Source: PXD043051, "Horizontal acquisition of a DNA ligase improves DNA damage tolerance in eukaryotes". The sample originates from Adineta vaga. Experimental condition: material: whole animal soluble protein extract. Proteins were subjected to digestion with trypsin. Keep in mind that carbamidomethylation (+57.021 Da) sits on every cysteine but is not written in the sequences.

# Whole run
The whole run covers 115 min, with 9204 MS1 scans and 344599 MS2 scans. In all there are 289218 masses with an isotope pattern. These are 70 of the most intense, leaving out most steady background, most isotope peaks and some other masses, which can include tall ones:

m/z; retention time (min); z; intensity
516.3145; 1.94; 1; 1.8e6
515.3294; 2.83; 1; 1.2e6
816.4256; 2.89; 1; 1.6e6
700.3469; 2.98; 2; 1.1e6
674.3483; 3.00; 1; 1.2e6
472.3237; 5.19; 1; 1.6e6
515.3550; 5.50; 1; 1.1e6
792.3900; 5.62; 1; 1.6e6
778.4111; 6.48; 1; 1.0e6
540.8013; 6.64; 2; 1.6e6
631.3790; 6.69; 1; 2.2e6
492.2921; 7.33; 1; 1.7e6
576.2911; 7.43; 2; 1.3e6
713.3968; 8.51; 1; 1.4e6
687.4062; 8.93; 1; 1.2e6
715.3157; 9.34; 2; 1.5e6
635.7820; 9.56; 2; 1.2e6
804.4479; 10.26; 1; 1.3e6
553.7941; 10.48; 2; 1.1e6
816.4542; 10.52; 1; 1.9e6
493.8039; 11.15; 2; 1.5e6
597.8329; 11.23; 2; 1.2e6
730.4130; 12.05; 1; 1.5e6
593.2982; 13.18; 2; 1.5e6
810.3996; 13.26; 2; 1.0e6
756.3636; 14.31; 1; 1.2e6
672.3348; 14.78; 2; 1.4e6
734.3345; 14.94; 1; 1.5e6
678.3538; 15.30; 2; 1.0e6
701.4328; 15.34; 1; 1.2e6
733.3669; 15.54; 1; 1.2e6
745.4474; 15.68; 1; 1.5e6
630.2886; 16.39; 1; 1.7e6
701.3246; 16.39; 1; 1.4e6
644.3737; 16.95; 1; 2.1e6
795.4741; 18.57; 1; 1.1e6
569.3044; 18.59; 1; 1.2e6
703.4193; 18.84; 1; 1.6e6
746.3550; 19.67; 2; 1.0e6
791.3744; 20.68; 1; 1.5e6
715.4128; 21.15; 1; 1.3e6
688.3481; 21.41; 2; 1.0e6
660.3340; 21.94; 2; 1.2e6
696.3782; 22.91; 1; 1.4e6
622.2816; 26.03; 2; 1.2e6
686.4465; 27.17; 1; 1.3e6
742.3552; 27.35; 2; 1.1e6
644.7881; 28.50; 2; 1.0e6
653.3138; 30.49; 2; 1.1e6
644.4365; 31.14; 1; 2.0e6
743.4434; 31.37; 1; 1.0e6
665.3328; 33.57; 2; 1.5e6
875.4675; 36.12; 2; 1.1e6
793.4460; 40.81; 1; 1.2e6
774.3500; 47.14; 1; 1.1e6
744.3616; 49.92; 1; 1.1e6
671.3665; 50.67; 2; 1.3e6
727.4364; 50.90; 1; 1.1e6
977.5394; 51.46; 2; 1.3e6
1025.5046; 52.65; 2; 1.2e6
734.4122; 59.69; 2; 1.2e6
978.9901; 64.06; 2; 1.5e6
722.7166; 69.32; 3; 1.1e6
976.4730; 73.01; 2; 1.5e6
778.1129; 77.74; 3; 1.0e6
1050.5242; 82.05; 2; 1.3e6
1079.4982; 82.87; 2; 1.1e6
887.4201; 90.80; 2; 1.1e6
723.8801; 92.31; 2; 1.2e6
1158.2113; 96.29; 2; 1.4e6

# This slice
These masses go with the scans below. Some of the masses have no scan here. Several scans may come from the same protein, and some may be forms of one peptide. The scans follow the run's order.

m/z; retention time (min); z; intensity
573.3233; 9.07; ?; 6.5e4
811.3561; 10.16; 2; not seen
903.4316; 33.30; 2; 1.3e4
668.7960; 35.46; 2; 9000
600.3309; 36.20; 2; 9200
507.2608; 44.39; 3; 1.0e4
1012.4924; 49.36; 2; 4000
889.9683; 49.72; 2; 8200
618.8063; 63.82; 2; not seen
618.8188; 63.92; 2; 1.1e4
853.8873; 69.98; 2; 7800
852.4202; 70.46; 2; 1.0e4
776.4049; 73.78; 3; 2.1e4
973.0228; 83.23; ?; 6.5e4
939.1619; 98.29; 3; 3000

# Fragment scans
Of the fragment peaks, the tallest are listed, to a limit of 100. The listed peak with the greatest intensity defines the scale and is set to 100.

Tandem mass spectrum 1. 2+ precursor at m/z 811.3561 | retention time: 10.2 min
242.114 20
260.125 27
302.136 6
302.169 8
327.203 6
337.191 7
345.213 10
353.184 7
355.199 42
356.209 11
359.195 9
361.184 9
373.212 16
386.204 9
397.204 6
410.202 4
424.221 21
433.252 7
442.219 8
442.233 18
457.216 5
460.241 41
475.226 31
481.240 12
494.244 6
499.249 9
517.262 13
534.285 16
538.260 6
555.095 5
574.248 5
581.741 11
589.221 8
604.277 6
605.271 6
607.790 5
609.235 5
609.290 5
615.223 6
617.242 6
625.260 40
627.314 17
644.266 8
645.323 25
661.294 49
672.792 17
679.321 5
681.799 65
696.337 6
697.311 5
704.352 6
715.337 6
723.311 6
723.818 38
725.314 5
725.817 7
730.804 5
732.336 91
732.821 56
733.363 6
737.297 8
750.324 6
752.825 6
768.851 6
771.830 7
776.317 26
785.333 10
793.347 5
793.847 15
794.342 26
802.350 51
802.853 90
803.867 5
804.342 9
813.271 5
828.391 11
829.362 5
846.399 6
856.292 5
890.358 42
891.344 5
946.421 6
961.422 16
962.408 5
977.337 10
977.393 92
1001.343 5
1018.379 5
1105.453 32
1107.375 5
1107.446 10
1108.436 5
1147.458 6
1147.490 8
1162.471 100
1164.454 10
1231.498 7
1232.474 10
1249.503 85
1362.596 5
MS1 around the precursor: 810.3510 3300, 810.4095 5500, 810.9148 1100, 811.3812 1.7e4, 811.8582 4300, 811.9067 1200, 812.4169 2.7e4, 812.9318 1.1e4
Assigned peaks: 361.184 [y3] | 475.226 [y4] | 604.277 [y5] | 661.294 [y6] | 776.317 [y7] | 890.358 [y8] | 977.393 [y9] | 1105.453 [y10] | 1162.471 [y11] | 581.741 [y11²⁺] | 1249.503 [y12] | 625.260 [y12²⁺] | 1362.596 [y13] | 681.799 [y13²⁺] | 260.125 [b3] | 373.212 [b4] | 460.241 [b5] | 517.262 [b6] | 645.323 [b7] | 846.399 [b9] | 961.422 [b10] | 1147.490 [b12] | 457.216 [y4-H2O] | 644.266 [y6-NH3] | 1231.498 [y12-H2O] | 1232.474 [y12-NH3] | 672.792 [y13-H2O²⁺] | 723.311 [y14-H2O²⁺] | 723.818 [y14-NH3²⁺] | 242.114 [b3-H2O] | 355.199 [b4-H2O] | 442.233 [b5-H2O] | 499.249 [b6-H2O] | 627.314 [b7-H2O] | 715.337 [b8-NH3] | 828.391 [b9-H2O] | 829.362 [b9-NH3] | 345.213 [a4] | 802.350 [precursor-H2O²⁺] | 802.853 [precursor-NH3²⁺] | 302.169 [int(TLS)] | 359.195 [int(TLSG)] | 386.204 [int(LSGQ)]
Suggested sequence: SATLSGQSNDGENEGR
Est. probability: 0.99

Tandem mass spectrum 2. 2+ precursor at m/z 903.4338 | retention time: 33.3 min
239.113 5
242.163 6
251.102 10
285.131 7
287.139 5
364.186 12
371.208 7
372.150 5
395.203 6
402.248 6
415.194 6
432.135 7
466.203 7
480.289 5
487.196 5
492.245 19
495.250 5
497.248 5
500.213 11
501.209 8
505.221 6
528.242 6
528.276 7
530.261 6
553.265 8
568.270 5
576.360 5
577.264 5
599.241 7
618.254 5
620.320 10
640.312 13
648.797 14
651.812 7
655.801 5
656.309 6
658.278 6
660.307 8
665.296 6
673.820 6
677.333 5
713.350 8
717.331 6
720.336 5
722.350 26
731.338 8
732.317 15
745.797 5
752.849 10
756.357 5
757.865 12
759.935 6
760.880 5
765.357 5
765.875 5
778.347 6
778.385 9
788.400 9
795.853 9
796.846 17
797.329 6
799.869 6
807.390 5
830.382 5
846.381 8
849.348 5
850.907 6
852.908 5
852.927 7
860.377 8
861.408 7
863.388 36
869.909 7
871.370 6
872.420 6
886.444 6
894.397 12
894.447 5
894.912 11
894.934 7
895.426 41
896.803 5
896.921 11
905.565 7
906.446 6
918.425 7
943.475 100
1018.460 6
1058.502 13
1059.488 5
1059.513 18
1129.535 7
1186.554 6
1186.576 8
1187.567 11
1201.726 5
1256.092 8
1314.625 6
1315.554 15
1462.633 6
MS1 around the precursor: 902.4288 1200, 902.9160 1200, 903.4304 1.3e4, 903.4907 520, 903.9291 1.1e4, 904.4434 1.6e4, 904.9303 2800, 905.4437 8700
Assigned peaks: 402.248 [y3] | 943.475 [y8] | 1058.502 [y9] | 1129.535 [y10] | 1186.554 [y11] | 1314.625 [y12] | 778.385 [y14²⁺] | 251.102 [b2] | 364.186 [b3] | 492.245 [b4] | 677.333 [b6] | 863.388 [b8] | 850.907 [y15-H2O²⁺] | 660.307 [b6-NH3] | 731.338 [b7-NH3] | 894.912 [precursor-NH3²⁺] | 372.150 [int(QGAD)]
Suggested sequence: SYLQQGADPGSHYNIR
Est. probability: 0.99

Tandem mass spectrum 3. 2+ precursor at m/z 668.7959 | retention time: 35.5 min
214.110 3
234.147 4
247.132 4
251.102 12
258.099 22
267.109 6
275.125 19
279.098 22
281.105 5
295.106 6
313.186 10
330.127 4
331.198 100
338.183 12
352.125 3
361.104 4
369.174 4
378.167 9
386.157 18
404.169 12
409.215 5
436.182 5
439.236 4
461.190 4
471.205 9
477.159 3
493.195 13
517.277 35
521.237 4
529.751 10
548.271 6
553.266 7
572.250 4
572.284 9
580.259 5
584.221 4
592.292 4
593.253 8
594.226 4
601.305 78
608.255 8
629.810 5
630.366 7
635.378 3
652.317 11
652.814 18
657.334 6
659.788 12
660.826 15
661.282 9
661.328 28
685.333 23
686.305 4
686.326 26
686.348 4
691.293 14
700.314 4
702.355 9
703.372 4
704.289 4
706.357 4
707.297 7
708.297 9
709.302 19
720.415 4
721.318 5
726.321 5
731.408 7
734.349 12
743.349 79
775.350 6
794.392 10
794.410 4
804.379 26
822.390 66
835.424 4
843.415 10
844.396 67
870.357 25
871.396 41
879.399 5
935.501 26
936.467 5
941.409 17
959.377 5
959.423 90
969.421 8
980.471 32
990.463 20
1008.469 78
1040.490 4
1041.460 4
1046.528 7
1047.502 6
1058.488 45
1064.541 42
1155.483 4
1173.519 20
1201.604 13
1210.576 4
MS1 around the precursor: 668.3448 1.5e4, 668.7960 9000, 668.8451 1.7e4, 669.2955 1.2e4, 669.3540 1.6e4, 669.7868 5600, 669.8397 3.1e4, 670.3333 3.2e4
Assigned peaks: 338.183 [y2] | 572.284 [y4] | 686.326 [y5] | 743.349 [y6] | 844.396 [y7] | 959.423 [y8] | 1058.488 [y9] | 529.751 [y9²⁺] | 1173.519 [y10] | 279.098 [b2] | 378.167 [b3] | 493.195 [b4] | 726.321 [y6-NH3] | 941.409 [y8-H2O] | 471.205 [y8-H2O²⁺] | 1040.490 [y9-H2O] | 1041.460 [y9-NH3] | 521.237 [y9-NH3²⁺] | 251.102 [a2] | 659.788 [precursor-H2O²⁺] | 436.182 [int(TGNY)]
Suggested sequence: YDVDTGNYAYR
Est. probability: 0.99

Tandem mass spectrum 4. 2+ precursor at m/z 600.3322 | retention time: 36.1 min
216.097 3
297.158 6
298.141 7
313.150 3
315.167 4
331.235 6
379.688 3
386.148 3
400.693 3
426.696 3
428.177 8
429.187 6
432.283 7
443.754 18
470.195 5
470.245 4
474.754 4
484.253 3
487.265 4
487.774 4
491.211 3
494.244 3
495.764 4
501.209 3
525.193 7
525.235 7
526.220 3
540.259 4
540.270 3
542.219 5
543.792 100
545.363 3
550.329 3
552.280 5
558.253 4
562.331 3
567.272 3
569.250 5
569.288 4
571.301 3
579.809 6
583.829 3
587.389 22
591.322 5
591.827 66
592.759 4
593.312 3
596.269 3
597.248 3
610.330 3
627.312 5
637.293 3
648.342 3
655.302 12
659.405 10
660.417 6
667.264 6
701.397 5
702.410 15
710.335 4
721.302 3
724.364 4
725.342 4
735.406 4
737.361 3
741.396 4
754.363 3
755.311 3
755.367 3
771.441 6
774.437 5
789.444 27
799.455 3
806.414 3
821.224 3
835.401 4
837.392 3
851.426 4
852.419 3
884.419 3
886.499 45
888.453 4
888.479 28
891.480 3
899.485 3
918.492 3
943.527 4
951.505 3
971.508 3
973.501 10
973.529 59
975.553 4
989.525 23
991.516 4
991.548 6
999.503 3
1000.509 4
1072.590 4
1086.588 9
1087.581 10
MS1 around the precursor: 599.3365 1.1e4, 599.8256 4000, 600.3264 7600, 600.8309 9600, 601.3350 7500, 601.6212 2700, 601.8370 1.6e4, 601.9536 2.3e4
Assigned peaks: 331.235 [y3] | 432.283 [y4] | 545.363 [y5] | 659.405 [y6] | 774.437 [y7] | 888.479 [y8] | 989.525 [y9] | 1086.588 [y10] | 543.792 [y10²⁺] | 655.302 [b6] | 971.508 [y9-H2O] | 637.293 [b6-H2O] | 851.426 [b8-H2O] | 852.419 [b8-NH3] | 627.312 [a6] | 591.322 [precursor-H2O²⁺] | 591.827 [precursor-NH3²⁺] | 313.150 [int(PTN)] | 428.177 [int(PTND)] | 542.219 [int(PTNDN)]
Suggested sequence: LPTNDNITLAK
Est. probability: 0.99

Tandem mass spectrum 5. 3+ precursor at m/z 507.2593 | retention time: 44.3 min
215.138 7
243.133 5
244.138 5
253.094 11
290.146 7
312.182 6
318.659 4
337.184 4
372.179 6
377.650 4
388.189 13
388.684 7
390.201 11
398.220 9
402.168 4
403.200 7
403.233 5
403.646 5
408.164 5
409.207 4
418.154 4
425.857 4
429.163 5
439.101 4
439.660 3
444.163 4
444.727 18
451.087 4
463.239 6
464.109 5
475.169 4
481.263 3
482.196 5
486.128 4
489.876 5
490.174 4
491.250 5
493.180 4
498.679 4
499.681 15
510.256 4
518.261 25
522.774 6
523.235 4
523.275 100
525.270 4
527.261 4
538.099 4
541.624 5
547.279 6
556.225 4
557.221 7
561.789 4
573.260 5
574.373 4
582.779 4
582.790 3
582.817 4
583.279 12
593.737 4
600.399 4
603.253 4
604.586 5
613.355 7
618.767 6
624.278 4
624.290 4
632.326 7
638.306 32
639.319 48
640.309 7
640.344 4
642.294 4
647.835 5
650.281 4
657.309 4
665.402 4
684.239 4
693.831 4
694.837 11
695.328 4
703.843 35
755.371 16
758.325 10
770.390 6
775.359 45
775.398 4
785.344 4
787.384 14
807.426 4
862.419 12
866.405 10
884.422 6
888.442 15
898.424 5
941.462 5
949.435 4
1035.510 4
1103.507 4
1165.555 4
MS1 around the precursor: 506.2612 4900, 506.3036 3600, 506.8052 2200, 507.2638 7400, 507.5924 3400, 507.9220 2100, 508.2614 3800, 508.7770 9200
Assigned peaks: 312.182 [y2] | 523.275 [y4] | 638.306 [y5] | 775.359 [y6] | 388.189 [y6²⁺] | 888.442 [y7] | 444.727 [y7²⁺] | 1035.510 [y8] | 518.261 [y8²⁺] | 582.779 [y9²⁺] | 639.319 [y10²⁺] | 703.843 [y11²⁺] | 243.133 [b2] | 632.326 [b5] | 758.325 [y6-NH3] | 694.837 [y11-H2O²⁺] | 695.328 [y11-NH3²⁺] | 215.138 [a2] | 253.094 [int(HD)] | 372.179 [int(ELE)] | 390.201 [int(LEF)] | 398.220 [int(FLH)] | 527.261 [int(EFLH)]
Suggested sequence: IELEFLHDPNHR
Est. probability: 0.99

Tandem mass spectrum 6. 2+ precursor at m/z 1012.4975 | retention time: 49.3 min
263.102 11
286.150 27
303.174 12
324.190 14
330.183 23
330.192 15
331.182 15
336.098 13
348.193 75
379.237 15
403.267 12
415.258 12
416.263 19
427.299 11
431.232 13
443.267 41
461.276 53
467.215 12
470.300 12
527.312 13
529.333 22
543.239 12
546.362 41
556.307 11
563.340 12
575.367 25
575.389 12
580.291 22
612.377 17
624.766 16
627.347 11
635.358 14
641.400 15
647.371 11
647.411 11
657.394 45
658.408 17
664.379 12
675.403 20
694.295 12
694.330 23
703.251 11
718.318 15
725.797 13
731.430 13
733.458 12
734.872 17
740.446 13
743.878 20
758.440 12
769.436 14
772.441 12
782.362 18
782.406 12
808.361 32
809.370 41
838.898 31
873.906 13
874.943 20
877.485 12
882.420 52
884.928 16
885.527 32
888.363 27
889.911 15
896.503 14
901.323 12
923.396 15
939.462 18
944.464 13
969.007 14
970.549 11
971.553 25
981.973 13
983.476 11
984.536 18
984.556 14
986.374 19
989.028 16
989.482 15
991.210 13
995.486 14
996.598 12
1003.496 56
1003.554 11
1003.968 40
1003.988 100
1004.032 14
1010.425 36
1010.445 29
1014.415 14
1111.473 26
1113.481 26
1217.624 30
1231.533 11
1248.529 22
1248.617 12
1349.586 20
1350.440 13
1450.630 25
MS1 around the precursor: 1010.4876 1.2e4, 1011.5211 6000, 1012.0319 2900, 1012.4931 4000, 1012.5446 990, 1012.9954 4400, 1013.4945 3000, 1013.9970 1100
Assigned peaks: 303.174 [y3] | 580.291 [y5] | 694.330 [y6] | 808.361 [y7] | 923.396 [y8] | 1010.425 [y9] | 1111.473 [y10] | 1248.529 [y11] | 624.766 [y11²⁺] | 1349.586 [y12] | 1450.630 [y13] | 782.362 [y14²⁺] | 838.898 [y15²⁺] | 882.420 [y16²⁺] | 348.193 [b3] | 461.276 [b4] | 675.403 [b6] | 889.911 [b16²⁺] | 286.150 [y3-NH3] | 1231.533 [y11-NH3] | 873.906 [y16-NH3²⁺] | 330.183 [b3-H2O] | 443.267 [b4-H2O] | 657.394 [b6-H2O] | 758.440 [b7-H2O] | 647.411 [a6] | 1003.496 [precursor-H2O²⁺] | 1003.988 [precursor-NH3²⁺] | 415.258 [int(SLLT)]
Suggested sequence: FLSLLTTHTSDNNNYGAR
Est. probability: 0.99

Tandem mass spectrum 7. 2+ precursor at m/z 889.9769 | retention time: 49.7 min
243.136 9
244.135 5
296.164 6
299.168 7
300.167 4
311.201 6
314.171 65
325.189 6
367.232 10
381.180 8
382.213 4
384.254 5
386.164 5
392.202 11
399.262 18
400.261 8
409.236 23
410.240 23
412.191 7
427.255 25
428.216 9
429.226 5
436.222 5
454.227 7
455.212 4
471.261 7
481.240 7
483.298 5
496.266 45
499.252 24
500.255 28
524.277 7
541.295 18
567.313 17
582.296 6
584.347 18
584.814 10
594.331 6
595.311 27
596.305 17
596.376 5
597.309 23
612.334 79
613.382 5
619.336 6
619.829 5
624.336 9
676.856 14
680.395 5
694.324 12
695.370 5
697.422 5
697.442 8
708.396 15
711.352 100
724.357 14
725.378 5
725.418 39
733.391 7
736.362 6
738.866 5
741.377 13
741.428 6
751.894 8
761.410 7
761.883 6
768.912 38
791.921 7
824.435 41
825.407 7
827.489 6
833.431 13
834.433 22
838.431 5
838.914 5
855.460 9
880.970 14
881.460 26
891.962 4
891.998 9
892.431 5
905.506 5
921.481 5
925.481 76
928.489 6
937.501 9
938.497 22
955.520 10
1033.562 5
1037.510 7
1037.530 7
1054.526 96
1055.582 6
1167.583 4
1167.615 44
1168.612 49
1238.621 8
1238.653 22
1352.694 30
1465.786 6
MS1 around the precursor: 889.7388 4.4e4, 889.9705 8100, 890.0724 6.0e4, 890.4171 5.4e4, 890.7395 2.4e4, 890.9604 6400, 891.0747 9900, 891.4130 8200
Assigned peaks: 409.236 [y3] | 496.266 [y4] | 597.309 [y5] | 711.352 [y6] | 824.435 [y7] | 925.481 [y8] | 1054.526 [y9] | 1167.615 [y10] | 1238.653 [y11] | 619.829 [y11²⁺] | 1352.694 [y12] | 676.856 [y12²⁺] | 1465.786 [y13] | 733.391 [y13²⁺] | 768.912 [y14²⁺] | 833.431 [y15²⁺] | 243.136 [b2] | 314.171 [b3] | 427.255 [b4] | 541.295 [b5] | 612.334 [b6] | 725.418 [b7] | 955.520 [b9] | 392.202 [y3-NH3] | 694.324 [y6-NH3] | 1037.510 [y9-NH3] | 296.164 [b3-H2O] | 524.277 [b5-NH3] | 594.331 [b6-H2O] | 595.311 [b6-NH3] | 708.396 [b7-NH3] | 937.501 [b9-H2O] | 938.497 [b9-NH3] | 399.262 [a4] | 697.422 [a7] | 880.970 [precursor-H2O²⁺] | 881.460 [precursor-NH3²⁺] | 428.216 [int(EAIN)] | 1168.612 [y10 isotope]
Suggested sequence: IEAINAIETINTSPHR
Est. probability: 0.99

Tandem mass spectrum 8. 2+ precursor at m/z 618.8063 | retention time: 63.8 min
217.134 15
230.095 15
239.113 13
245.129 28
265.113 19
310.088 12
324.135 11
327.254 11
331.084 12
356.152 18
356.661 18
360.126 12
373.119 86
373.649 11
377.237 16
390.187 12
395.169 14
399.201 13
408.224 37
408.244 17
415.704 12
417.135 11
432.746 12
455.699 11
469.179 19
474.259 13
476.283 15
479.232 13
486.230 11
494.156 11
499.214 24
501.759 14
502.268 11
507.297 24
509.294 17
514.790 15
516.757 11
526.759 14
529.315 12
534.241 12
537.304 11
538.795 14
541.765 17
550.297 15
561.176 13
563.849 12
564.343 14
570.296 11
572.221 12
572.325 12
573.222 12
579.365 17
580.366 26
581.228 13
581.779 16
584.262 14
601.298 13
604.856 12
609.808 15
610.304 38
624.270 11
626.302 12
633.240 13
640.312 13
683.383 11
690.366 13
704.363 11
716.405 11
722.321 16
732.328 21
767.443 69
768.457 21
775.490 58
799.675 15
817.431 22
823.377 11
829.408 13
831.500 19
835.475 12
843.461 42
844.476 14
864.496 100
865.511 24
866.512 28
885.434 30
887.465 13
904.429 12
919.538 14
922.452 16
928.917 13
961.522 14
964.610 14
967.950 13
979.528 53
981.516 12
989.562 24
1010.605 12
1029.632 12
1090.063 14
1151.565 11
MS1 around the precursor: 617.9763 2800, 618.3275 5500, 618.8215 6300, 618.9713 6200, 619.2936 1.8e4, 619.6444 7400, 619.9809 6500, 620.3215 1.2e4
Assigned peaks: 408.224 [y3] | 507.297 [y4] | 767.443 [y6] | 864.496 [y7] | 432.746 [y7²⁺] | 979.528 [y8] | 538.795 [y9²⁺] | 373.119 [b3] | 829.408 [b7] | 961.522 [y8-H2O] | 230.095 [a2] | 609.808 [precursor-H2O²⁺] | 610.304 [precursor-NH3²⁺] | 570.296 [int(PDPFL)]
Suggested sequence: CPDPFLVNFK
Est. probability: 0.99

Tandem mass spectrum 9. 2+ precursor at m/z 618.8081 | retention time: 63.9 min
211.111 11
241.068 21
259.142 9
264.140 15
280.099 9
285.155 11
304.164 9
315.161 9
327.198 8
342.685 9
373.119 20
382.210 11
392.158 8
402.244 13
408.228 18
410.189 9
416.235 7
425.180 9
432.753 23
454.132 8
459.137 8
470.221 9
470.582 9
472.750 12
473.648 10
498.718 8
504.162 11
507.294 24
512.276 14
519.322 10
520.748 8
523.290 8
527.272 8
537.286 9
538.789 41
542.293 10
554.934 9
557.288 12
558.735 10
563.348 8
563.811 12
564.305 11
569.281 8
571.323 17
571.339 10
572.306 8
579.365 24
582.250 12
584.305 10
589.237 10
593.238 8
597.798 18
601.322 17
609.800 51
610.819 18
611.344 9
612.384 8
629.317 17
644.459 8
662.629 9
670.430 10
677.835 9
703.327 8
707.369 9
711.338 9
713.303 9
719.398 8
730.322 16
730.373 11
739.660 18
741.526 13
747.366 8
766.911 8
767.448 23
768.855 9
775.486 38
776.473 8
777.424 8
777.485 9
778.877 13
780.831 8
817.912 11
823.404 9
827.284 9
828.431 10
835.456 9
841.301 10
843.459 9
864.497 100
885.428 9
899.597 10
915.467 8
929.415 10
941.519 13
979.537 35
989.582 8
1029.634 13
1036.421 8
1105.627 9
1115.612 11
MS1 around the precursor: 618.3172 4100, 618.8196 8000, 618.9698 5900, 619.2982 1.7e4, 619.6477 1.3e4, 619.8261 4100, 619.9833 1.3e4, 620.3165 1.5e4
The same precursor as scan 8 and at about the same time. The peaks in common include scan 8's b3, y3, y4, y6, y7, y7²⁺, y8 and y9²⁺.
Assigned peaks: 408.228 [y3] | 507.294 [y4] | 767.448 [y6] | 864.497 [y7] | 432.753 [y7²⁺] | 979.537 [y8] | 538.789 [y9²⁺] | 373.119 [b3] | 730.322 [b6] | 609.800 [precursor-H2O²⁺] | 571.323 [int(PFLVN)]
Suggested sequence: CPDPFLVNFK
Est. probability: 0.99

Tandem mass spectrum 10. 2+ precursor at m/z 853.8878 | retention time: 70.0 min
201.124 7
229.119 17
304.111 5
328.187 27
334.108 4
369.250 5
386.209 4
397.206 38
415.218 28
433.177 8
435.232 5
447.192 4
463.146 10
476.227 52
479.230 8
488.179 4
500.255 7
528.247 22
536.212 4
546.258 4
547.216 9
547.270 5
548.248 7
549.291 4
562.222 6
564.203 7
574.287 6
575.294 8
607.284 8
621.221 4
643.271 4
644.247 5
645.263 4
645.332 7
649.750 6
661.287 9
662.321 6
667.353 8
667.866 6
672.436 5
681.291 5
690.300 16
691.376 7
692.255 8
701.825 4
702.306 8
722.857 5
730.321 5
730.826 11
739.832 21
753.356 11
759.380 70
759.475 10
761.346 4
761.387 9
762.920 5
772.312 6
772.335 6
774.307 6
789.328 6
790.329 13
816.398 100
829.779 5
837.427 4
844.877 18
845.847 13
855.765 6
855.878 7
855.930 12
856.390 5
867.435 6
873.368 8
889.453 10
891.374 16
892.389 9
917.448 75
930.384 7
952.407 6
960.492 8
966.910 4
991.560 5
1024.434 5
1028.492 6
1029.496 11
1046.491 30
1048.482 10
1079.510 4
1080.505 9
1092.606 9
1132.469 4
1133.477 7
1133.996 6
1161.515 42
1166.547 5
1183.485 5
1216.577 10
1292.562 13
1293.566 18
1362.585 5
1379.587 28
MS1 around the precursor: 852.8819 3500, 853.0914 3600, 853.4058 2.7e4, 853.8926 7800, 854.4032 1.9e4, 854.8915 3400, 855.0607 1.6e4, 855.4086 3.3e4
Assigned peaks: 476.227 [y3] | 575.294 [y4] | 662.321 [y5] | 759.380 [y6] | 816.398 [y7] | 917.448 [y8] | 1046.491 [y9] | 1161.515 [y10] | 1292.562 [y11] | 1379.587 [y12] | 690.300 [y12²⁺] | 739.832 [y13²⁺] | 229.119 [b2] | 328.187 [b3] | 415.218 [b4] | 546.258 [b5] | 661.287 [b6] | 790.329 [b7] | 891.374 [b8] | 681.291 [y12-H2O²⁺] | 730.826 [y13-H2O²⁺] | 397.206 [b4-H2O] | 528.247 [b5-H2O] | 643.271 [b6-H2O] | 772.312 [b7-H2O] | 873.368 [b8-H2O] | 930.384 [b9-H2O] | 201.124 [a2] | 844.877 [precursor-H2O²⁺] | 334.108 [int(SMD)] | 433.177 [int(VSMD)] | 463.146 [int(SMDE)] | 1293.566 [y11 isotope]
Suggested sequence: DLVSMDETGPSVWDR
Est. probability: 0.99

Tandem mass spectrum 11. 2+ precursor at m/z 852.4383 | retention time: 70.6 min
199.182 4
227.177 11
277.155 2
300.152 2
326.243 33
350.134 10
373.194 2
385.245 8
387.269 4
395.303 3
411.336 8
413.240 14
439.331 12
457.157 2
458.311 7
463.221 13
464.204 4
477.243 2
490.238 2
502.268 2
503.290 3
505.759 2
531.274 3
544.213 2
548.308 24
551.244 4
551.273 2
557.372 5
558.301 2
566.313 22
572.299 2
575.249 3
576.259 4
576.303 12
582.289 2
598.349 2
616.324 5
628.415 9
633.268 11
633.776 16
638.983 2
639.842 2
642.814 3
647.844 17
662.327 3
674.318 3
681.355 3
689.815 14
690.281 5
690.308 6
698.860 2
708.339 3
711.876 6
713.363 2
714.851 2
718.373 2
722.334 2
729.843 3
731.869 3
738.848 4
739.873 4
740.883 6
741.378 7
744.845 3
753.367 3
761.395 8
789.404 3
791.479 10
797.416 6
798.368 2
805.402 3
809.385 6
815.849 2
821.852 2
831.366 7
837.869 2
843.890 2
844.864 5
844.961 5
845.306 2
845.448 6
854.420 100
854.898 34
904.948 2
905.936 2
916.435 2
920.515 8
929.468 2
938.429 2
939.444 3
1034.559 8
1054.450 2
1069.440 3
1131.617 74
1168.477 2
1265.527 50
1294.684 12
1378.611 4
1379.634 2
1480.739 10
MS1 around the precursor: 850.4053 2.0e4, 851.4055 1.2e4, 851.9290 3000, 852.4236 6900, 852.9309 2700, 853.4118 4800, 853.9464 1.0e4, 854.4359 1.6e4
Assigned peaks: 464.204 [y4] | 708.339 [y6] | 809.385 [y7] | 938.429 [y8] | 1168.477 [y10] | 1265.527 [y11] | 633.268 [y11²⁺] | 1378.611 [y12] | 689.815 [y12²⁺] | 227.177 [b2] | 326.243 [b3] | 439.331 [b4] | 199.182 [a2] | 411.336 [a4]
Suggested sequence: ILVIPDDETMLSSDR
Est. probability: 0.90

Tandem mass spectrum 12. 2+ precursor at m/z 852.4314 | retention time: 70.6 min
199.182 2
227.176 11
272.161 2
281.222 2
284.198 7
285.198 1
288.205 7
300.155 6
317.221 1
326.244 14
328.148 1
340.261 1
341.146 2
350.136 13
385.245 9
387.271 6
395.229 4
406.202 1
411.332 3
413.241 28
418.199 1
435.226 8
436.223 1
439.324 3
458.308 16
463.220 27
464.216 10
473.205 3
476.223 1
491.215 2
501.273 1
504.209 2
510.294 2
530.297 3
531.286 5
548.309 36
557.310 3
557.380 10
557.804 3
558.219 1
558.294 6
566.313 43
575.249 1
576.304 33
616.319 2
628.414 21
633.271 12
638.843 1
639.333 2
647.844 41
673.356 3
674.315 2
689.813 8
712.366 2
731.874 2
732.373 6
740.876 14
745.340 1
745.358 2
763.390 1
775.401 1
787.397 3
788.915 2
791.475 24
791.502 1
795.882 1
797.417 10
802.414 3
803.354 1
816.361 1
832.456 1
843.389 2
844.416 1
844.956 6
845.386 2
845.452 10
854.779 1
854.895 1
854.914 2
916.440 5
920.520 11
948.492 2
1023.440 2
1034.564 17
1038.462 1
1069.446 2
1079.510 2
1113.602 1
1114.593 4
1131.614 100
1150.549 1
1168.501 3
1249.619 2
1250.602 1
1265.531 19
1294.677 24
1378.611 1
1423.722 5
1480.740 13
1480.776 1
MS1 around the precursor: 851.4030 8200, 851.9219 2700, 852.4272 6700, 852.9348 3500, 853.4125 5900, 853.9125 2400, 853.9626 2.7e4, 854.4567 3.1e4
The same precursor as scan 11 and at about the same time. Recurring here: scan 11's b3, b4, y4, y10, y11, y11²⁺, y12 and y12²⁺.
Assigned peaks: 464.216 [y4] | 1168.501 [y10] | 1265.531 [y11] | 633.271 [y11²⁺] | 1378.611 [y12] | 689.813 [y12²⁺] | 795.882 [y14²⁺] | 227.176 [b2] | 326.244 [b3] | 439.324 [b4] | 199.182 [a2] | 411.332 [a4]
Suggested sequence: ILVIPDDETMLSSDR
Est. probability: 0.90

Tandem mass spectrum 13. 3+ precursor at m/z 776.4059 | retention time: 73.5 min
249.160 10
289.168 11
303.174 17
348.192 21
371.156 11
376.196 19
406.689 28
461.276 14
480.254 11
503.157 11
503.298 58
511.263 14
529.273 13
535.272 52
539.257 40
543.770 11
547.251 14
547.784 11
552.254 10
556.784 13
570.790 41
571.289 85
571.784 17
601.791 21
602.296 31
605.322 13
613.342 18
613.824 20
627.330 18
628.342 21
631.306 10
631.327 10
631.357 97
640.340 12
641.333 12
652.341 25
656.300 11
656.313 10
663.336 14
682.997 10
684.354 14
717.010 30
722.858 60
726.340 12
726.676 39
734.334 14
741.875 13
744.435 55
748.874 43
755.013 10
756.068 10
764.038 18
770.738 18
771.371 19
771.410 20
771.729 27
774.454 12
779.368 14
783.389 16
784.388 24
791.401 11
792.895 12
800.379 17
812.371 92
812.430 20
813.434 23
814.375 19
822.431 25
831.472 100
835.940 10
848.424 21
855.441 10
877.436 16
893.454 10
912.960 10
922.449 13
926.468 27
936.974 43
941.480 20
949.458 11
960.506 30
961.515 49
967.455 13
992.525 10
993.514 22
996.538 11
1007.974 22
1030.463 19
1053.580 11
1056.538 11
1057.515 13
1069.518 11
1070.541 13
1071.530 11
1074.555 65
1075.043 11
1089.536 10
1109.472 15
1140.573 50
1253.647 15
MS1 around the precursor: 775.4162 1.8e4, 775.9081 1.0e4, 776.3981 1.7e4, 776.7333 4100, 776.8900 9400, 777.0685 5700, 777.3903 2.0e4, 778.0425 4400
Assigned peaks: 303.174 [y2] | 503.298 [y4] | 631.357 [y5] | 744.435 [y6] | 831.472 [y7] | 960.506 [y8] | 1074.555 [y9] | 602.296 [b5] | 812.430 [b7] | 941.480 [b8] | 1069.518 [b9] | 535.272 [b9²⁺] | 1140.573 [b10] | 570.790 [b10²⁺] | 1253.647 [b11] | 627.330 [b11²⁺] | 684.354 [b12²⁺] | 748.874 [b13²⁺] | 912.960 [b16²⁺] | 613.342 [y5-H2O] | 1056.538 [y9-H2O] | 1057.515 [y9-NH3] | 529.273 [y9-NH3²⁺] | 783.389 [b14-H2O²⁺] | 770.738 [precursor-NH3³⁺]
Suggested sequence: TYIHSPIEQAINESLQTVQR
Est. probability: 0.99

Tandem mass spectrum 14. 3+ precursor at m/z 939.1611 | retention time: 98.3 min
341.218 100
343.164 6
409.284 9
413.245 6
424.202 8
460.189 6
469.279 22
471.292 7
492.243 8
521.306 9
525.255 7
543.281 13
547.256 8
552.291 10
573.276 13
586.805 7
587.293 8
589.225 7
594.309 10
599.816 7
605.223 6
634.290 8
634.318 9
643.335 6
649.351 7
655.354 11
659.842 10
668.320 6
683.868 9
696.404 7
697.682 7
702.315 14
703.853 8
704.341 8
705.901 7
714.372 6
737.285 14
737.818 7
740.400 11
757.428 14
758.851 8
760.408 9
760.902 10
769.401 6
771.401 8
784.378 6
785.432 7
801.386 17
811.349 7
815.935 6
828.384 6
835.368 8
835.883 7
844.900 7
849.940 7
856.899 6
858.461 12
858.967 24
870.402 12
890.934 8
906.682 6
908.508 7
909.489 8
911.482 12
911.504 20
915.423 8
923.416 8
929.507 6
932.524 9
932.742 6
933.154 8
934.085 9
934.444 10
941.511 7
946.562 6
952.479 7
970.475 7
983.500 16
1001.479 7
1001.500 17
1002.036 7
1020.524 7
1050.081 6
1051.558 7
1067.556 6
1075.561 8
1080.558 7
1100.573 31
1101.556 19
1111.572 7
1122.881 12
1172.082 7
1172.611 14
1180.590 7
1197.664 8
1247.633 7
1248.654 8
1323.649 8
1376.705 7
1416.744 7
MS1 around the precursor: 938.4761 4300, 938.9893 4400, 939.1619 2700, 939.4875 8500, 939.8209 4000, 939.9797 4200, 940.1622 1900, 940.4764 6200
Assigned peaks: 341.218 [y3] | 469.279 [y4] | 696.404 [y6] | 911.504 [y8] | 1172.611 [y10] | 586.805 [y10²⁺] | 703.853 [y12²⁺] | 760.408 [y13²⁺] | 858.461 [y15²⁺] | 573.276 [b5] | 801.386 [b7] | 1001.500 [b9] | 1100.573 [b10] | 849.940 [y15-NH3²⁺] | 870.402 [b8-H2O] | 983.500 [b9-H2O] | 1180.590 [b11-NH3] | 933.154 [precursor-H2O³⁺] | 343.164 [int(LND)] | 409.284 [int(IVPV)] | 760.902 [y13²⁺ isotope] | 858.967 [y15²⁺ isotope]
Suggested sequence: VDMLNDISIVPVIAYNFSQNIQPPK
Est. probability: 0.90

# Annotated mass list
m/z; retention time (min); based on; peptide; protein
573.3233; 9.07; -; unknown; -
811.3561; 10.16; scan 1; SATLSGQSNDGENEGR; Uncharacterized protein (A0A814AX90)
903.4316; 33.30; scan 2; SYLQQGADPGSHYNIR; Peroxisomal ATPase PEX6 (A0A813Z9T5)
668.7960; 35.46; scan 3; YDVDTGNYAYR; a variant or close relative of Uncharacterized protein (A0A814AX90)
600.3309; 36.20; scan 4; LPTNDNITLAK; Uncharacterized protein (A0A814AX90)
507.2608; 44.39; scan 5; IELEFLHDPNHR; Uncharacterized protein (A0A814AX90)
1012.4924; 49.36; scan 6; FLSLLTTHTSDNNNYGAR; Peroxisomal ATPase PEX6 (A0A813Z9T5)
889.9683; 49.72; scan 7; IEAINAIETINTSPHR; Uncharacterized protein (A0A814AX90)
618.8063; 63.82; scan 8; CPDPFLVNFK; Peroxisomal ATPase PEX6 (A0A813Z9T5)
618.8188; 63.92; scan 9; CPDPFLVNFK; Peroxisomal ATPase PEX6 (A0A813Z9T5)
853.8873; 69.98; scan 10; DLVSMDETGPSVWDR; a variant or close relative of Peroxisomal ATPase PEX6 (A0A813Z9T5)
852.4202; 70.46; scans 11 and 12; ILVIPDDETMLSSDR; Uncharacterized protein (A0A814AX90)
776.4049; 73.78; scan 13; TYIHSPIEQAINESLQTVQR; Peroxisomal ATPase PEX6 (A0A813Z9T5)
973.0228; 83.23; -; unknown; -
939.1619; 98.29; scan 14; VDMLNDISIVPVIAYNFSQNIQPPK; Peroxisomal ATPase PEX6 (A0A813Z9T5)

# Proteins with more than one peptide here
- Scans 1, 3, 4, 5, 7, 11 and 12: 6 peptides of Uncharacterized protein (JYZ213_LOCUS11605, A0A814AX90, Adineta steineri) or of its close relatives.
- Scans 2, 6, 8, 9, 10, 13 and 14: 6 peptides of Peroxisomal ATPase PEX6 (JYZ213_LOCUS10270, A0A813Z9T5, Adineta steineri) or of its close relatives.